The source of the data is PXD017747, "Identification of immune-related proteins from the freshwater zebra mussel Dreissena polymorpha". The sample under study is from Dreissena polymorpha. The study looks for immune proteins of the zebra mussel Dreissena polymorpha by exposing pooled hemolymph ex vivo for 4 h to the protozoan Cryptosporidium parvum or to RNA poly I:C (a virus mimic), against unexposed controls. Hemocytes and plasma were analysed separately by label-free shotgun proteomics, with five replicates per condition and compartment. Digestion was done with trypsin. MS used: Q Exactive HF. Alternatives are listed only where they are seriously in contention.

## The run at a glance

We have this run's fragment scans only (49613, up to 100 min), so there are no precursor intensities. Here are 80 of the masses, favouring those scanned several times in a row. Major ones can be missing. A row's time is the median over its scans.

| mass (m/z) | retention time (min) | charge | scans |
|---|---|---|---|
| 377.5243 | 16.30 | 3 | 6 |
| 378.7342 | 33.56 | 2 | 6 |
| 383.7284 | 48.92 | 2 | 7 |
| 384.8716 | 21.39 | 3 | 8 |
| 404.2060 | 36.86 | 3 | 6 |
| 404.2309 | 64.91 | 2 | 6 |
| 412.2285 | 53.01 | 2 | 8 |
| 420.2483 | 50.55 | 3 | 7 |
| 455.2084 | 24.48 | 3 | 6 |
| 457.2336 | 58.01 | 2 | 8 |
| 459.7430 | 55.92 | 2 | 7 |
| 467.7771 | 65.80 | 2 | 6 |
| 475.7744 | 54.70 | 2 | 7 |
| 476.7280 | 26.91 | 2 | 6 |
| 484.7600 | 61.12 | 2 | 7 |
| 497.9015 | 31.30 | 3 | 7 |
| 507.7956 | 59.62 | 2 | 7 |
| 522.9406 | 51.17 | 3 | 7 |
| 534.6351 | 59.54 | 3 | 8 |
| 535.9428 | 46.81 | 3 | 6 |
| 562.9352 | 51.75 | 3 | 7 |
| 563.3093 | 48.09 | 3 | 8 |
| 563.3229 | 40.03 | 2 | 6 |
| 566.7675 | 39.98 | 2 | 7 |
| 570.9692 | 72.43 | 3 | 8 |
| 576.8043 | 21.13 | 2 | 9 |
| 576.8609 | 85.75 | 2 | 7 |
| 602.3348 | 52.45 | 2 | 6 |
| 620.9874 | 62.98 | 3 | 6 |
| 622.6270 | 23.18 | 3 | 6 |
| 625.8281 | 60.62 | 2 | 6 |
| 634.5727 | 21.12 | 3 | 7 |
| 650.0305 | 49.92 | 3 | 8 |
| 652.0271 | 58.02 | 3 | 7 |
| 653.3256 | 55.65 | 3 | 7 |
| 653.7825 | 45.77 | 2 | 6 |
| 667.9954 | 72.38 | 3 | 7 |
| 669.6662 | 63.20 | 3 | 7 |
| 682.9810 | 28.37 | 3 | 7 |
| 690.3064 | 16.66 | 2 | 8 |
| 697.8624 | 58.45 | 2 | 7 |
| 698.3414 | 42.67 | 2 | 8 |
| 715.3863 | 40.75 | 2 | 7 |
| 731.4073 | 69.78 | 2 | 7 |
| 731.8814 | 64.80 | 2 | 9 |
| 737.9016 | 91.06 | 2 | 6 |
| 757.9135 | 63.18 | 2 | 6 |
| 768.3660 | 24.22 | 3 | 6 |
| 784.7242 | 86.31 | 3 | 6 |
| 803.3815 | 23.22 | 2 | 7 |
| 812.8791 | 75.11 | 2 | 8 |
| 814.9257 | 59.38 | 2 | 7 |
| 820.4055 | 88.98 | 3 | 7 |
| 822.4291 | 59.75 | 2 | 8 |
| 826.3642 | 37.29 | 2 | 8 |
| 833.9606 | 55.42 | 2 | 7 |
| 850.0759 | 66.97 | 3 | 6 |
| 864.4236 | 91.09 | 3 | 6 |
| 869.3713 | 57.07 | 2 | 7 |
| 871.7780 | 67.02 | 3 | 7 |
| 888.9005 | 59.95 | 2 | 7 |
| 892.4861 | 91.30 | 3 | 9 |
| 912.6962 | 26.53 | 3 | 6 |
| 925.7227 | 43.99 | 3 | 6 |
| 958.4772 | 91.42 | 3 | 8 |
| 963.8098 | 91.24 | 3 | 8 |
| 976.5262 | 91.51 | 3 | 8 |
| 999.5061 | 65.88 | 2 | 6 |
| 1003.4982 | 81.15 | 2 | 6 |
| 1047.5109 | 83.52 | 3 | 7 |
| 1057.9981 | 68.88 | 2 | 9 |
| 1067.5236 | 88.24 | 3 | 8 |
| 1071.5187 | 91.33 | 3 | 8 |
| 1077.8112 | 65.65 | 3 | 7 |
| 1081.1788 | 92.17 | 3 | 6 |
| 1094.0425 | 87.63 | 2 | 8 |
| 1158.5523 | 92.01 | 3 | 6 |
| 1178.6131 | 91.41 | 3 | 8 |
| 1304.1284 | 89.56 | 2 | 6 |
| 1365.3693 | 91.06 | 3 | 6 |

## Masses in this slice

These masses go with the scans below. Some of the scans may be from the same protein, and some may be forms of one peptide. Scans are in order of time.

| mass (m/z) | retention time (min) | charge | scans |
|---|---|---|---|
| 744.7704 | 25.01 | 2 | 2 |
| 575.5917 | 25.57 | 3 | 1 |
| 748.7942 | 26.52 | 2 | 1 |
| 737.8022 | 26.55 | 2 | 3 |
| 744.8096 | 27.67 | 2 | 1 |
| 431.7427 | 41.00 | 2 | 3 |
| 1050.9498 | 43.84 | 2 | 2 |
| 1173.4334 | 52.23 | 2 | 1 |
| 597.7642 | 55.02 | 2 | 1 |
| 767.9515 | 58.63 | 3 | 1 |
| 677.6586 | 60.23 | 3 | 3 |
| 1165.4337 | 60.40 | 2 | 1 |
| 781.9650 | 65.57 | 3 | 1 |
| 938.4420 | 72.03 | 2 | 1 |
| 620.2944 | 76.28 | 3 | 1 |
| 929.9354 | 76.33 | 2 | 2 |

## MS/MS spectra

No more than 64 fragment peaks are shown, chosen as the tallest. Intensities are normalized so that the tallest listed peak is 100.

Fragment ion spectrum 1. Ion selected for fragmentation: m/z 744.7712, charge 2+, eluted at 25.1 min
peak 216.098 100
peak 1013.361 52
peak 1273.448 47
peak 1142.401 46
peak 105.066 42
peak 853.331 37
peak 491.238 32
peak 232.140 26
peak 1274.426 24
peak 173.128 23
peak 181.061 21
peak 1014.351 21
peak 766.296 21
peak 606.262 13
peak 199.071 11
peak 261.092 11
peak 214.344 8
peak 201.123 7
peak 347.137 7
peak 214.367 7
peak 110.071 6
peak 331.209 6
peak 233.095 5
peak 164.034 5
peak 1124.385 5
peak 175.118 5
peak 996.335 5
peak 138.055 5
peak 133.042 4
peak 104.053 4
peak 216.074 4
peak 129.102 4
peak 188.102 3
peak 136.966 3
Interpretation: SQMEC(cam)SC(cam)DC(cam)VGR (prob. 0.99)
Marked peaks: b2+ (216.098); y8+ (1013.361); y10+ (1273.448); y9+ (1142.401); y7+ (853.331); y4+ (491.238); y2+ (232.140); y6+ (766.296); y5+ (606.262); b2-NH3+ (199.071); int ME (261.092); b3+ (347.137); y3+ (331.209); int ME-CO (233.095); y9-H2O+ (1124.385); y1+ (175.118); y8-NH3+ (996.335); imm(C(cam)) (133.042); imm(M) (104.053); a2+ (188.102)

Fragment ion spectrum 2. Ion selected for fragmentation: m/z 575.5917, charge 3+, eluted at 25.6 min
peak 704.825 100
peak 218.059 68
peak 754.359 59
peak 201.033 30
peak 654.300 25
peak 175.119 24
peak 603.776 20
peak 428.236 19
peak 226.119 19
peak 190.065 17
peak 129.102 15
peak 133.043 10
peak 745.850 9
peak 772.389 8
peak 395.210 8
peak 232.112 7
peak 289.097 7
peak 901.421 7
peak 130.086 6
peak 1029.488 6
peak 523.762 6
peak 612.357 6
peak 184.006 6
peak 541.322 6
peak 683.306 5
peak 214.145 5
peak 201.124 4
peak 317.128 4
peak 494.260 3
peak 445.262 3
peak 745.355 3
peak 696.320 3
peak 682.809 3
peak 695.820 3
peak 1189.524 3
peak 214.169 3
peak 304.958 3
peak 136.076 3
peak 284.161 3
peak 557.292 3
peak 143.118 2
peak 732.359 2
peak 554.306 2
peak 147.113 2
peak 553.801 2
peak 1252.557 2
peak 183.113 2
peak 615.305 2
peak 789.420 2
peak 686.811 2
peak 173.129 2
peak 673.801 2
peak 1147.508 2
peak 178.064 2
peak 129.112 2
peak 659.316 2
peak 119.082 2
Interpretation: GC(cam)VTTC(cam)QEC(cam)AIGGRR (prob. 0.99)
Marked peaks: y12++ (704.825); b2+ (218.059); y13++ (754.359); y11++ (654.300); y1+ (175.119); y10++ (603.776); y4-NH3+ (428.236); a2+ (190.065); imm(C(cam)) (133.043); y13-NH3++ (745.850); y7-NH3+ (772.389); y7++ (395.210); int C(cam)Q (289.097); y9-NH3+ (1029.488); y9++ (523.762); y6-NH3+ (612.357); y5-NH3+ (541.322); int VT (201.124); b3+ (317.128); y4+ (445.262); y13-H2O++ (745.355); y12-H2O++ isotope (696.320); y12-H2O++ (695.820); y10-NH3+ (1189.524); int VT-H2O (183.113); y7+ (789.420); int VT-CO (173.129); imm(R) (129.112)

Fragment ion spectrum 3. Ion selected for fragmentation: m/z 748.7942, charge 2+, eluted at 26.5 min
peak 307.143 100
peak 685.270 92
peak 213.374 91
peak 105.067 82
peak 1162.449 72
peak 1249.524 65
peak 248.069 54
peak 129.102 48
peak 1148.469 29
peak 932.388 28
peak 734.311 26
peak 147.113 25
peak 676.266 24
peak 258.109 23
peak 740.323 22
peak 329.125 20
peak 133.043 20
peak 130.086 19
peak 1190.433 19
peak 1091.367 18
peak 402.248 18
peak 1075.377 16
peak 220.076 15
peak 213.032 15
Interpretation: SC(cam)TSETGC(cam)VSVC(cam)K + a sodium ion in place of a proton (+21.982 Da) (site open) (prob. 0.40); else something else (prob. 0.60)
Marked peaks: y2+ (307.143); a11+ (1162.449); y11+ (1249.524); b2+ (248.069); y1-H2O+ (129.102); y10+ (1148.469); y1+ (147.113); imm(C(cam)) (133.043); y1-NH3+ (130.086); b11+ (1190.433); b10+ (1091.367); a2+ (220.076)

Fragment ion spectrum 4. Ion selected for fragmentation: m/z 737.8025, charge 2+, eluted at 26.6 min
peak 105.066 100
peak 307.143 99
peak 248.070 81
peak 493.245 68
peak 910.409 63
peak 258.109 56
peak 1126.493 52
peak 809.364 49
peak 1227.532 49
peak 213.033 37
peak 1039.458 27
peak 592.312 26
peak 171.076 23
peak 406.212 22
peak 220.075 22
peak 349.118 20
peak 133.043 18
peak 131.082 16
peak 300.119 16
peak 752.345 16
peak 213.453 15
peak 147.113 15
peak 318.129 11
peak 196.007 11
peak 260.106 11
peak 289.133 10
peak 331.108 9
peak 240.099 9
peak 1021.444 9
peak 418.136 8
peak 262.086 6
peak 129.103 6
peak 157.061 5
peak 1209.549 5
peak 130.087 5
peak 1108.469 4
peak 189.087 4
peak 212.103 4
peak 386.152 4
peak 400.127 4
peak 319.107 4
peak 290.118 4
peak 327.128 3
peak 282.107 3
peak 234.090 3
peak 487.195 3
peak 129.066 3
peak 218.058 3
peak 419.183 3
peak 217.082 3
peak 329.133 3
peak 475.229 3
Interpretation: SC(cam)TSETGC(cam)VSVC(cam)K (prob. 0.99)
Marked peaks: y2+ (307.143); b2+ (248.070); y4+ (493.245); y8+ (910.409); y10+ (1126.493); y7+ (809.364); y11+ (1227.532); y9+ (1039.458); y5+ (592.312); int TS-H2O (171.076); y3+ (406.212); a2+ (220.075); b3+ (349.118); imm(C(cam)) (133.043); int TSE-H2O (300.119); y6+ (752.345); y1+ (147.113); int TSE (318.129); int C(cam)V (260.106); y2-H2O+ (289.133); b3-H2O+ (331.108); y9-H2O+ (1021.444); b4-H2O+ (418.136); int C(cam)T (262.086); y1-H2O+ (129.103); y1-NH3+ (130.087); y10-H2O+ (1108.469); int TS (189.087); int TGC(cam) (319.107); y2-NH3+ (290.118); int C(cam)T-CO (234.090); int GC(cam) (218.058); int SE (217.082); y4-H2O+ (475.229)

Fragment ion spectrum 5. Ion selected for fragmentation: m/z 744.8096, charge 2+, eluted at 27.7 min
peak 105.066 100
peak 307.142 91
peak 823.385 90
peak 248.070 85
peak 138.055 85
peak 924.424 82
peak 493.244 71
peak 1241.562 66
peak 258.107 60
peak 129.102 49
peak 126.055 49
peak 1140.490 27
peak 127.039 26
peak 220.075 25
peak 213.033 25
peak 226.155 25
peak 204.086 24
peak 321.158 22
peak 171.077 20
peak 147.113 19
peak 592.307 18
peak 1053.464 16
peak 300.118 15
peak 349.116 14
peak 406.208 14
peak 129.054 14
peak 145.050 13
Compared with scan 4, the neutral mass is about 14.01 Da heavier. Shared peaks include scan 4's b2+, b3+, y1+, y2+, y3+, y4+ and y5+. Moved by the same mass: that scan's y7+ to 823.385, y8+ to 924.424, y9+ to 1053.464, y10+ to 1140.490, y11+ to 1241.562.
Interpretation: SC(cam)TSETGC(pam)VSVC(cam)K (prob. 0.75); else something else (prob. 0.25)
Marked peaks: y2+ (307.142); y7+ (823.385); b2+ (248.070); y8+ (924.424); y4+ (493.244); y11+ (1241.562); y1-H2O+ (129.102); y10+ (1140.490); a2+ (220.075); y1+ (147.113); y5+ (592.307); y9+ (1053.464); b3+ (349.116); y3+ (406.208)

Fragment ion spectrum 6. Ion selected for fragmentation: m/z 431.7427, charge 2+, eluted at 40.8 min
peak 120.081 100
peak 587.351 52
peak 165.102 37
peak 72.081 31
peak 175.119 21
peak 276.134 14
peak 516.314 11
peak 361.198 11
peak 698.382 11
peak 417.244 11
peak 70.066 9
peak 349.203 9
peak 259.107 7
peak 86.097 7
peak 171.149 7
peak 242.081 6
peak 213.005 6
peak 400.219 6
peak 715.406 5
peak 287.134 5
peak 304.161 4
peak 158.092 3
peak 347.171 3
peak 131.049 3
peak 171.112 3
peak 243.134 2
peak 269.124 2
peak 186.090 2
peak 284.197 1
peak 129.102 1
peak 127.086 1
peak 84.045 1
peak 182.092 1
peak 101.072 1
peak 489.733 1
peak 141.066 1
Interpretation: FQAVLER (prob. 0.99)
Marked peaks: imm(F) (120.081); y5+ (587.351); imm(V) (72.081); y1+ (175.119); b2+ (276.134); y4+ (516.314); y6-NH3+ (698.382); y3+ (417.244); y6-H2O++ (349.203); b2-NH3+ (259.107); imm(L/I) (86.097); y3-NH3+ (400.219); y6+ (715.406); y2-NH3+ (287.134); y2+ (304.161); y1-NH3+ (158.092); b3+ (347.171); int AV (171.112); int LE (243.134); int AVL (284.197); imm(E-H2O) (84.045); imm(Q) (101.072)

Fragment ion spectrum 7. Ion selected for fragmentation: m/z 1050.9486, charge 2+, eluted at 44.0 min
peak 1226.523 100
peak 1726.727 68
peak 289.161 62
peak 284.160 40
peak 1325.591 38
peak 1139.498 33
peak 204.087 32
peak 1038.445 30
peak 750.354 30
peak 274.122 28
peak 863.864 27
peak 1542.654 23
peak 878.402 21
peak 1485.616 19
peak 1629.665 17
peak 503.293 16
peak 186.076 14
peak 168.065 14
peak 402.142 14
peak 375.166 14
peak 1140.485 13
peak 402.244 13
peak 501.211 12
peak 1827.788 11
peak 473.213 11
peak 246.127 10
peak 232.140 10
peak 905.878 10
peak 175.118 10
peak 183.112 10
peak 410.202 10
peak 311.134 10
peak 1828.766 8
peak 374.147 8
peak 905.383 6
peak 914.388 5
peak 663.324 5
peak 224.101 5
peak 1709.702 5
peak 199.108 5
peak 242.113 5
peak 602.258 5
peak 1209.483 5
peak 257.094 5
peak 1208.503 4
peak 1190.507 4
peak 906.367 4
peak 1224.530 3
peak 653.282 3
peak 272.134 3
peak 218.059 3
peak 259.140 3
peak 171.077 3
Interpretation: LC(cam)TPSGC(cam)VSTC(cam)QSC(cam)TIGGR (prob. 0.99)
Marked peaks: y11+ (1226.523); y16+ (1726.727); y3+ (289.161); y12+ (1325.591); y10+ (1139.498); y9+ (1038.445); y7+ (750.354); b2+ (274.122); y16++ (863.864); y14+ (1542.654); y13+ (1485.616); y15+ (1629.665); y5+ (503.293); int PSGC(cam) (402.142); b3+ (375.166); y4+ (402.244); int PSGC(cam)V (501.211); y17+ (1827.788); a2+ (246.127); y2+ (232.140); y17-NH3++ (905.878); y1+ (175.118); y17-H2O++ (905.383); y17++ (914.388); y6+ (663.324); int PSG-H2O (224.101); y16-NH3+ (1709.702); int TP (199.108); int PSG (242.113); y11-NH3+ (1209.483); y11-H2O+ (1208.503); y3-NH3+ (272.134); int GC(cam) (218.059)

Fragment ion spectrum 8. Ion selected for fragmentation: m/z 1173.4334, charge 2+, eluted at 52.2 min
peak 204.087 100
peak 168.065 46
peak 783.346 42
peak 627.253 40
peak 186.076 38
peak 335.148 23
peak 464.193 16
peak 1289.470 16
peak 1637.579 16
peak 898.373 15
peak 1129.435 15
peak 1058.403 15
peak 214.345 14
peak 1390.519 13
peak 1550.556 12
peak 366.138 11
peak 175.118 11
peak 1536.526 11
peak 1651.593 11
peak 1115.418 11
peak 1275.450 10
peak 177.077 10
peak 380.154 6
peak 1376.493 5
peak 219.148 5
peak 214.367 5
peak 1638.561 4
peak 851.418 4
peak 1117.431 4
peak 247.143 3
Interpretation: VFGEDM(ox)TC(cam)TC(cam)AC(cam)DGVYEC(cam)R (prob. 0.99)
Marked peaks: y6+ (783.346); y4+ (627.253); y2+ (335.148); y3+ (464.193); y10+ (1289.470); y7+ (898.373); y9+ (1129.435); y8+ (1058.403); y11+ (1390.519); y12+ (1550.556); y1+ (175.118); y13+ (1651.593); a2+ (219.148); b2+ (247.143)

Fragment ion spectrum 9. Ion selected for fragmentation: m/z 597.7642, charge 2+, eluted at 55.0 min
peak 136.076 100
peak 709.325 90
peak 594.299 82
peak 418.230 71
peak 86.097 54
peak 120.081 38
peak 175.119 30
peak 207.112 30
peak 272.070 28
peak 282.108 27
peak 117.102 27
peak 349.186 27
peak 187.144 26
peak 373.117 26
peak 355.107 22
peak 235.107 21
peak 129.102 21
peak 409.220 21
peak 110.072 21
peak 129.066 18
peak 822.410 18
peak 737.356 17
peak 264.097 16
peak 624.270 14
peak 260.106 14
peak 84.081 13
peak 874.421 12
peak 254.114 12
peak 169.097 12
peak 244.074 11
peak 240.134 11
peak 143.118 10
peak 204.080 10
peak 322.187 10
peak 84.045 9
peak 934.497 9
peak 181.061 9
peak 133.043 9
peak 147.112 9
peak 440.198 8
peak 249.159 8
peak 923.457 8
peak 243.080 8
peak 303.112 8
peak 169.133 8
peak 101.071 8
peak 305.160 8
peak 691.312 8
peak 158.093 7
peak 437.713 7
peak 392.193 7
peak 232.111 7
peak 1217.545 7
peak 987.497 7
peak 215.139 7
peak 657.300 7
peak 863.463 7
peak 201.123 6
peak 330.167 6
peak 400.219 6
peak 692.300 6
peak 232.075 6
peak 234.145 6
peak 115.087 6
Interpretation: (pyro)-QC(cam)TIDGQSFR (prob. 0.99)
Marked peaks: y6+ (709.325); y5+ (594.299); imm(L/I) (86.097); imm(F) (120.081); y1+ (175.119); b2+ (272.070); int TI-CO (187.144); b3+ (373.117); b3-H2O+ (355.107); y3+ (409.220); y7+ (822.410); a2+ (244.074); y2+ (322.187); a1+ (84.045); imm(C(cam)) (133.043); y8+ (923.457); imm(Q) (101.071); y2-NH3+ (305.160); y6-H2O+ (691.312); y1-NH3+ (158.093); y3-NH3+ (392.193); int TI (215.139); int TID (330.167); y6-NH3+ (692.300)
Apparently also in the isolation window: YAAATVDDLHLYNGDR [z=3] - b2+ (235.107); y5+ (624.270); y6+ (737.356); y7+ (874.421); y8+ (987.497)

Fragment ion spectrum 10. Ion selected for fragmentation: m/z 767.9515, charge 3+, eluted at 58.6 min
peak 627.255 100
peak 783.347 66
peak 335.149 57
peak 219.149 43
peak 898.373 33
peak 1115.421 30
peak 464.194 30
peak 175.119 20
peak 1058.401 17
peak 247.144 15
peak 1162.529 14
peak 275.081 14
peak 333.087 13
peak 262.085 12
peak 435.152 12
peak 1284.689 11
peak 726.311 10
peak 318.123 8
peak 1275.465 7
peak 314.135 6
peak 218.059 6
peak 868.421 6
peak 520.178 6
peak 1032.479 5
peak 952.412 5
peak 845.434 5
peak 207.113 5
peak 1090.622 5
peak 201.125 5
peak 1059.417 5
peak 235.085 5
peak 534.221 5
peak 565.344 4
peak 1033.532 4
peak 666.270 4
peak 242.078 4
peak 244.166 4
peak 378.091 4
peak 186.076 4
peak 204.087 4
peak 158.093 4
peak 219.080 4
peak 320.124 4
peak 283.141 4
Interpretation: VFGDN(deam)MTC(cam)TC(cam)GC(cam)DGVYEC(cam)R (prob. 0.90)
Marked peaks: y4+ (627.255); y6+ (783.347); y2+ (335.149); a2+ (219.149); y7+ (898.373); y9+ (1115.421); y3+ (464.194); y1+ (175.119); y8+ (1058.401); b2+ (247.144); int GC(cam)D (333.087); int TC(cam) (262.085); int FGDN(deam) (435.152); y2-NH3+ (318.123); y10+ (1275.465); y4++ (314.135); int C(cam)G (218.059); b5+ (534.221); int C(cam)GC(cam) (378.091); y1-NH3+ (158.093); int FGD (320.124)

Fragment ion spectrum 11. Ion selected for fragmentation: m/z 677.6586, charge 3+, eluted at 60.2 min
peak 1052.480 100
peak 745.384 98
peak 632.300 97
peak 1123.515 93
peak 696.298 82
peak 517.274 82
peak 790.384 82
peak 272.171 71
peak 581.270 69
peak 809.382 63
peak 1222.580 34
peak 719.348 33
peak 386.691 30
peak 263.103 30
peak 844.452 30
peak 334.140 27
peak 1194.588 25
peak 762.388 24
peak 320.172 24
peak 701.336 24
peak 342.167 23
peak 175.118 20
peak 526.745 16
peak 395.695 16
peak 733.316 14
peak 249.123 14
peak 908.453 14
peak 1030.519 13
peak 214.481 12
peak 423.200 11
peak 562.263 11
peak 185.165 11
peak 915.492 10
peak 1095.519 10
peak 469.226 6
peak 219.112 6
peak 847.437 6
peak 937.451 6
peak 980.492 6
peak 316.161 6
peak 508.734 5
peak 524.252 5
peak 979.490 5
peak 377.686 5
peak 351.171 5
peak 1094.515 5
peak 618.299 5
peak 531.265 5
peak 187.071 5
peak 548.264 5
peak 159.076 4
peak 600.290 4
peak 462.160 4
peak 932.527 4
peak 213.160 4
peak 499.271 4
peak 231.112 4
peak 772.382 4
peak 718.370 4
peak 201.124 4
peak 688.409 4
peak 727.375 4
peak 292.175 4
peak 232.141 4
Interpretation: RYPGGSTAFDAVIDGTTM(ox)R (prob. 0.99)
Marked peaks: b10+ (1052.480); y7-CH4SO+ (745.384); y6-CH4SO+ (632.300); b11+ (1123.515); y6+ (696.298); y5-CH4SO+ (517.274); b8+ (790.384); y5+ (581.270); y7+ (809.382); b12+ (1222.580); b7+ (719.348); b8-H2O++ (386.691); int FD (263.103); y8-CH4SO+ (844.452); int AFD (334.140); a12+ (1194.588); a8+ (762.388); b2+ (320.172); b7-H2O+ (701.336); y1+ (175.118); b10++ (526.745); b8++ (395.695); y8+ (908.453); y10-CH4SO+ (1030.519); y3+ (423.200); b11++ (562.263); int VI-CO (185.165); y9-CH4SO+ (915.492); a11+ (1095.519); b9++ (469.226); int AF (219.112); b9+ (937.451); y9+ isotope (980.492); y4+ (524.252); y9+ (979.490); b7-H2O++ (351.171); y10+ (1094.515); b6+ (618.299); b5+ (531.265); int DA (187.071); int GT (159.076); b6-H2O+ (600.290); int VI (213.160); b8-H2O+ (772.382); a2+ (292.175)

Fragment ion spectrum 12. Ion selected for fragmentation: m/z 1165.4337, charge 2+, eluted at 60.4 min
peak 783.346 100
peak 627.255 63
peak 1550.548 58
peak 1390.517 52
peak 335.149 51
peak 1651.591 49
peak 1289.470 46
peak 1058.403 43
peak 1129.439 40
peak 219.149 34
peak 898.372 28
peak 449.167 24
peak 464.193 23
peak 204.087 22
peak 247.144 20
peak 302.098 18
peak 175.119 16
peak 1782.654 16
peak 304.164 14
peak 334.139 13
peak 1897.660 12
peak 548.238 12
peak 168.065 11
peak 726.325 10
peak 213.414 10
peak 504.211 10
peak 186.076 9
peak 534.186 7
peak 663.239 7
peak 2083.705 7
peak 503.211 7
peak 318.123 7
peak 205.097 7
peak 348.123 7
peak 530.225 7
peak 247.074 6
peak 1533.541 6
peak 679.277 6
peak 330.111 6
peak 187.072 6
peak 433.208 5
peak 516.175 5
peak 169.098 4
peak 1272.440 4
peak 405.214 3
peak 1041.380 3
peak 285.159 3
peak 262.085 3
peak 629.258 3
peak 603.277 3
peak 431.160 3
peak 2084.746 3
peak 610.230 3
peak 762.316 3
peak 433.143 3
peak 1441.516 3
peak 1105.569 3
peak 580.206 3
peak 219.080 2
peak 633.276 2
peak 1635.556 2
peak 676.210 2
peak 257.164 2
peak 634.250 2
Against scan 8, this peptide measures about 16.00 Da lighter. Shared peaks include that scan's y6+, y7+, y8+, y9+, y10+, y11+, y12+ and y13+.
Interpretation: VFGEDMTC(cam)TC(cam)AC(cam)DGVYEC(cam)R (prob. 0.99)
Marked peaks: y6+ (783.346); y4+ (627.255); y12+ (1550.548); y11+ (1390.517); y2+ (335.149); y13+ (1651.591); y10+ (1289.470); y8+ (1058.403); y9+ (1129.439); a2+ (219.149); y7+ (898.372); int FGED (449.167); y3+ (464.193); b2+ (247.144); int GED (302.098); y1+ (175.119); b3+ (304.164); int FGE (334.139); y15+ (1897.660); b5+ (548.238); y5+ (726.325); y2-NH3+ (318.123); int FG (205.097); int DMT (348.123); b5-H2O+ (530.225); int DM (247.074); b6+ (679.277); int DMT-H2O (330.111); int GE (187.072); b4+ (433.208); y10-NH3+ (1272.440); a4+ (405.214); y8-NH3+ (1041.380); int TC(cam) (262.085); y4-NH3+ (610.230); b7-H2O+ (762.316); int DM-CO (219.080)

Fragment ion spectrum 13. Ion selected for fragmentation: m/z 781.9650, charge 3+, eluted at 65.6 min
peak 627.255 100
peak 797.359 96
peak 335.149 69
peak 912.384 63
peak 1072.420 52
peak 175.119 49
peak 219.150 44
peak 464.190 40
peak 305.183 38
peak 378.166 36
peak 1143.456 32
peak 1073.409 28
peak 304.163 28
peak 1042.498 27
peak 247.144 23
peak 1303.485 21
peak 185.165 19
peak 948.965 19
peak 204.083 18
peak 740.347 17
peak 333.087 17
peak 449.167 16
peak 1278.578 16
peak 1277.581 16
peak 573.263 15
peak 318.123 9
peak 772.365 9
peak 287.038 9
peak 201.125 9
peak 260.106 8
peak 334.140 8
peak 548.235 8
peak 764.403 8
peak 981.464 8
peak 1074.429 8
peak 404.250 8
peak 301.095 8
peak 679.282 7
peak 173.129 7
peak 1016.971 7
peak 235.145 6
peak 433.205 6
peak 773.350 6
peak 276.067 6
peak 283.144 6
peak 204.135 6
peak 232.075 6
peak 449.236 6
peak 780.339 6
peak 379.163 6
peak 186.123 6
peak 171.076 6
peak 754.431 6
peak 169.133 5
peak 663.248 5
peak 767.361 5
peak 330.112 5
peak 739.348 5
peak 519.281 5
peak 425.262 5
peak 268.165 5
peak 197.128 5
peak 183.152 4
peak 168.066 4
Interpretation: no peptide assigned

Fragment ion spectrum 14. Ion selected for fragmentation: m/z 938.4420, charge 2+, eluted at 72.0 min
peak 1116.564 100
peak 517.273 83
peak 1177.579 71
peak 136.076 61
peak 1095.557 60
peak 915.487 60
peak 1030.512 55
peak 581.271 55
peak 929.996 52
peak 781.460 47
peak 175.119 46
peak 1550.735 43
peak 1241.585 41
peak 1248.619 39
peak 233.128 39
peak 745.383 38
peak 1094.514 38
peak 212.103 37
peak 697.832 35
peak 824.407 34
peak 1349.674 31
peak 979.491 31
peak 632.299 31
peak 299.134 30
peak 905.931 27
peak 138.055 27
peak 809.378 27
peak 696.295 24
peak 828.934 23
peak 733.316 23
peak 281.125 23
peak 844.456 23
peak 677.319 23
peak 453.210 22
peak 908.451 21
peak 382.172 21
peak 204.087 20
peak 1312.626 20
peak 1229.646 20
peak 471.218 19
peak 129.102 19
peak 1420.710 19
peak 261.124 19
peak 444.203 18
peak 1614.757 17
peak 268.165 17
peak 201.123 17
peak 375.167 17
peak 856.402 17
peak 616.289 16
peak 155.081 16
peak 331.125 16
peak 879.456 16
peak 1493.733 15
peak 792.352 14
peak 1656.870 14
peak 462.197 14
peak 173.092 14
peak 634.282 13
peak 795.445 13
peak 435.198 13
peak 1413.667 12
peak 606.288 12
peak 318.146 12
Interpretation: YPGGSTAFDAVIDGTTM(ox)R picked at isotope +1 (prob. 0.90)
Marked peaks: y5-CH4SO+ (517.273); y11-CH4SO+ (1177.579); imm(Y) (136.076); y9-CH4SO+ (915.487); y10-CH4SO+ (1030.512); y5+ (581.271); y1+ (175.119); y16-CH4SO+ (1550.735); y11+ (1241.585); y12-CH4SO+ (1248.619); a2+ (233.128); y7-CH4SO+ (745.383); y10+ (1094.514); int PGG (212.103); y17-CH4SO++ (824.407); y13-CH4SO+ (1349.674); y9+ (979.491); y6-CH4SO+ (632.299); int PGGS (299.134); prec-CH4SO++ (905.931); y7+ (809.378); y6+ (696.295); y8-CH4SO+ (844.456); y8+ (908.451); y12+ (1312.626); int PGGSTA (471.218); b2+ (261.124); y16+ (1614.757); b4+ (375.167); y17++ (856.402); y15-CH4SO+ (1493.733); y7-NH3+ (792.352); b5+ (462.197); b7+ (634.282); y13+ (1413.667); a7+ (606.288); b3+ (318.146)

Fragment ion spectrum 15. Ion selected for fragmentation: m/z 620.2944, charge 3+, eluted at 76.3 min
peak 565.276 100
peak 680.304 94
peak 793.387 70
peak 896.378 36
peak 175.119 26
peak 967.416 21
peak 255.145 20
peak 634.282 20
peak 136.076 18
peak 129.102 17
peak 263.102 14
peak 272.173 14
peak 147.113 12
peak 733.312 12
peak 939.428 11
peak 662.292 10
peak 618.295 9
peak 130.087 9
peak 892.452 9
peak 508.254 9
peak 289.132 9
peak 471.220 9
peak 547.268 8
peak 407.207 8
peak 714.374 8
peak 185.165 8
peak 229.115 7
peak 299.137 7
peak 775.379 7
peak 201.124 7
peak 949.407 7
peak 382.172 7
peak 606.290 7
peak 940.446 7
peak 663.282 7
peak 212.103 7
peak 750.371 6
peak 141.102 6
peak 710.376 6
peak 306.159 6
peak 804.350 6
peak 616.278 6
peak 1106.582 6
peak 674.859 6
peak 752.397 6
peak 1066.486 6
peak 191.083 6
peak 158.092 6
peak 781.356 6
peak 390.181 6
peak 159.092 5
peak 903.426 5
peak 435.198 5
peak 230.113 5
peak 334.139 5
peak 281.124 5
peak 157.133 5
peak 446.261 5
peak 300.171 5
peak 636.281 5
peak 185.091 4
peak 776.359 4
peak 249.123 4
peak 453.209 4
Interpretation: YPGGSTAFDAVIDGTTMR (prob. 0.99)
Marked peaks: y5+ (565.276); y6+ (680.304); y7+ (793.387); b9+ (896.378); y1+ (175.119); b10+ (967.416); b7+ (634.282); imm(Y) (136.076); int FD (263.102); y6-H2O+ (662.292); y8+ (892.452); y4+ (508.254); y2-NH3+ (289.132); int PGGSTA (471.220); y5-H2O+ (547.268); y3+ (407.207); int PGGS (299.137); y7-H2O+ (775.379); b10-H2O+ (949.407); a7+ (606.290); y6-NH3+ (663.282); int PGG (212.103); y2+ (306.159); b7-H2O+ (616.278); b11+ (1066.486); y1-NH3+ (158.092); b8+ (781.356); y3-NH3+ (390.181); int AFD (334.139); y7-NH3+ (776.359)

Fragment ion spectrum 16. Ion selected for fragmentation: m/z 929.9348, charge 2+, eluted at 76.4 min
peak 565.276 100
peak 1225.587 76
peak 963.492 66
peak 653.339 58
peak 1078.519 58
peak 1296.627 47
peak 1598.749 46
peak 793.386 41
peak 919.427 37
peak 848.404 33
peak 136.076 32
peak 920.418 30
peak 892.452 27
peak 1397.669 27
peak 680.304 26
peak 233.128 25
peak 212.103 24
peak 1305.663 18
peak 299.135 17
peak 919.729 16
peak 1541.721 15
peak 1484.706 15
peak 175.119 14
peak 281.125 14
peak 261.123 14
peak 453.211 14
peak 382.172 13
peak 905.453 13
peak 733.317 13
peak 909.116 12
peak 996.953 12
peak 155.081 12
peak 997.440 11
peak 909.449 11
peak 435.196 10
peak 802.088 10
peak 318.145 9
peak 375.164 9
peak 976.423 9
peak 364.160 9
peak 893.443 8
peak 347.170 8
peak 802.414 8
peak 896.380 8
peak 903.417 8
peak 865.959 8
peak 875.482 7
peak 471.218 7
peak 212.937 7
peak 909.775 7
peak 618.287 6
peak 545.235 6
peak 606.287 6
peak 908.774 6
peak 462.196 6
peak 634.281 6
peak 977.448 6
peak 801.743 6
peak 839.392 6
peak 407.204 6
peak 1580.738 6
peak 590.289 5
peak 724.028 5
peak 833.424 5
The same neutral mass as scan 15, in a different charge state and at about the same time. Recurring here: scan 15's b7+, b9+, y1+, y3+, y5+, y6+, y7+ and y8+.
Interpretation: YPGGSTAFDAVIDGTTMR (prob. 0.99)
Marked peaks: y5+ (565.276); y11+ (1225.587); y9+ (963.492); y10+ (1078.519); y12+ (1296.627); y16+ (1598.749); y7+ (793.386); y17++ (848.404); imm(Y) (136.076); y8+ (892.452); y13+ (1397.669); y6+ (680.304); a2+ (233.128); int PGG (212.103); int PGGS (299.135); y15+ (1541.721); y14+ (1484.706); y1+ (175.119); b2+ (261.123); int PG (155.081); b3+ (318.145); b4+ (375.164); a4+ (347.170); b9+ (896.380); int PGGSTA (471.218); b6-H2O+ (545.235); a7+ (606.287); b5+ (462.196); b7+ (634.281); y17-H2O++ (839.392); y3+ (407.204); y16-H2O+ (1580.738)

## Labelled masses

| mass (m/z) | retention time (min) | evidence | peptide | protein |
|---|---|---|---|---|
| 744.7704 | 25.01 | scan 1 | SQMEC(cam)SC(cam)DC(cam)VGR | Uncharacterized protein (A0A9D4RH80) |
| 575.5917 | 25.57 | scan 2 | GC(cam)VTTC(cam)QEC(cam)AIGGRR | Uncharacterized protein (A0A9D4RH80) |
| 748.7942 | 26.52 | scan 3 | SC(cam)TSETGC(cam)VSVC(cam)K with a sodium ion in place of a proton (+21.982 Da) (unlocalised) (only a guess) | Uncharacterized protein (A0A9D4RH80), if the peptide is right |
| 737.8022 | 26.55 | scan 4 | SC(cam)TSETGC(cam)VSVC(cam)K | Uncharacterized protein (A0A9D4RH80) |
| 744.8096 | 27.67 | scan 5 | SC(cam)TSETGC(pam)VSVC(cam)K (uncertain) | Uncharacterized protein (A0A9D4RH80), if the peptide is right |
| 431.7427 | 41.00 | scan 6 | FQAVLER | Uncharacterized protein (A0A9D4RH80) |
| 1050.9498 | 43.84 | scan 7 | LC(cam)TPSGC(cam)VSTC(cam)QSC(cam)TIGGR | Uncharacterized protein (A0A9D4RH80) |
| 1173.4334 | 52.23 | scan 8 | VFGEDM(ox)TC(cam)TC(cam)AC(cam)DGVYEC(cam)R | Uncharacterized protein (A0A9D4RH80) |
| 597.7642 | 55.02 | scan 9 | (pyro)-QC(cam)TIDGQSFR | Uncharacterized protein (A0A9D4RH80) |
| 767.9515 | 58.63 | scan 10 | VFGDN(deam)MTC(cam)TC(cam)GC(cam)DGVYEC(cam)R | Uncharacterized protein (A0A9D4RH80) |
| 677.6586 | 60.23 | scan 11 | RYPGGSTAFDAVIDGTTM(ox)R | Uncharacterized protein (A0A9D4RH80) |
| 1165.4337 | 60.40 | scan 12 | VFGEDMTC(cam)TC(cam)AC(cam)DGVYEC(cam)R | Uncharacterized protein (A0A9D4RH80) |
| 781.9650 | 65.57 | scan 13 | unlabelled | - |
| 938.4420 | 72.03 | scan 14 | YPGGSTAFDAVIDGTTM(ox)R picked at isotope +1 | Uncharacterized protein (A0A9D4RH80) |
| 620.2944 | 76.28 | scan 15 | YPGGSTAFDAVIDGTTMR | Uncharacterized protein (A0A9D4RH80) |
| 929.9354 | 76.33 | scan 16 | YPGGSTAFDAVIDGTTMR | Uncharacterized protein (A0A9D4RH80) |

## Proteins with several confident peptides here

- Scans 1, 2, 4, 6, 7, 8, 9, 10, 11, 12, 14, 15 and 16: 10 peptides of Uncharacterized protein (DPMN_031324, A0A9D4RH80). These scans cover residues 1427-1433, 1454-1476, 1486-1504, 1543-1554, 1704-1722, 1733-1765 and 1835-1853 of its 3067 residues. Scans 3 and 5 may belong here too.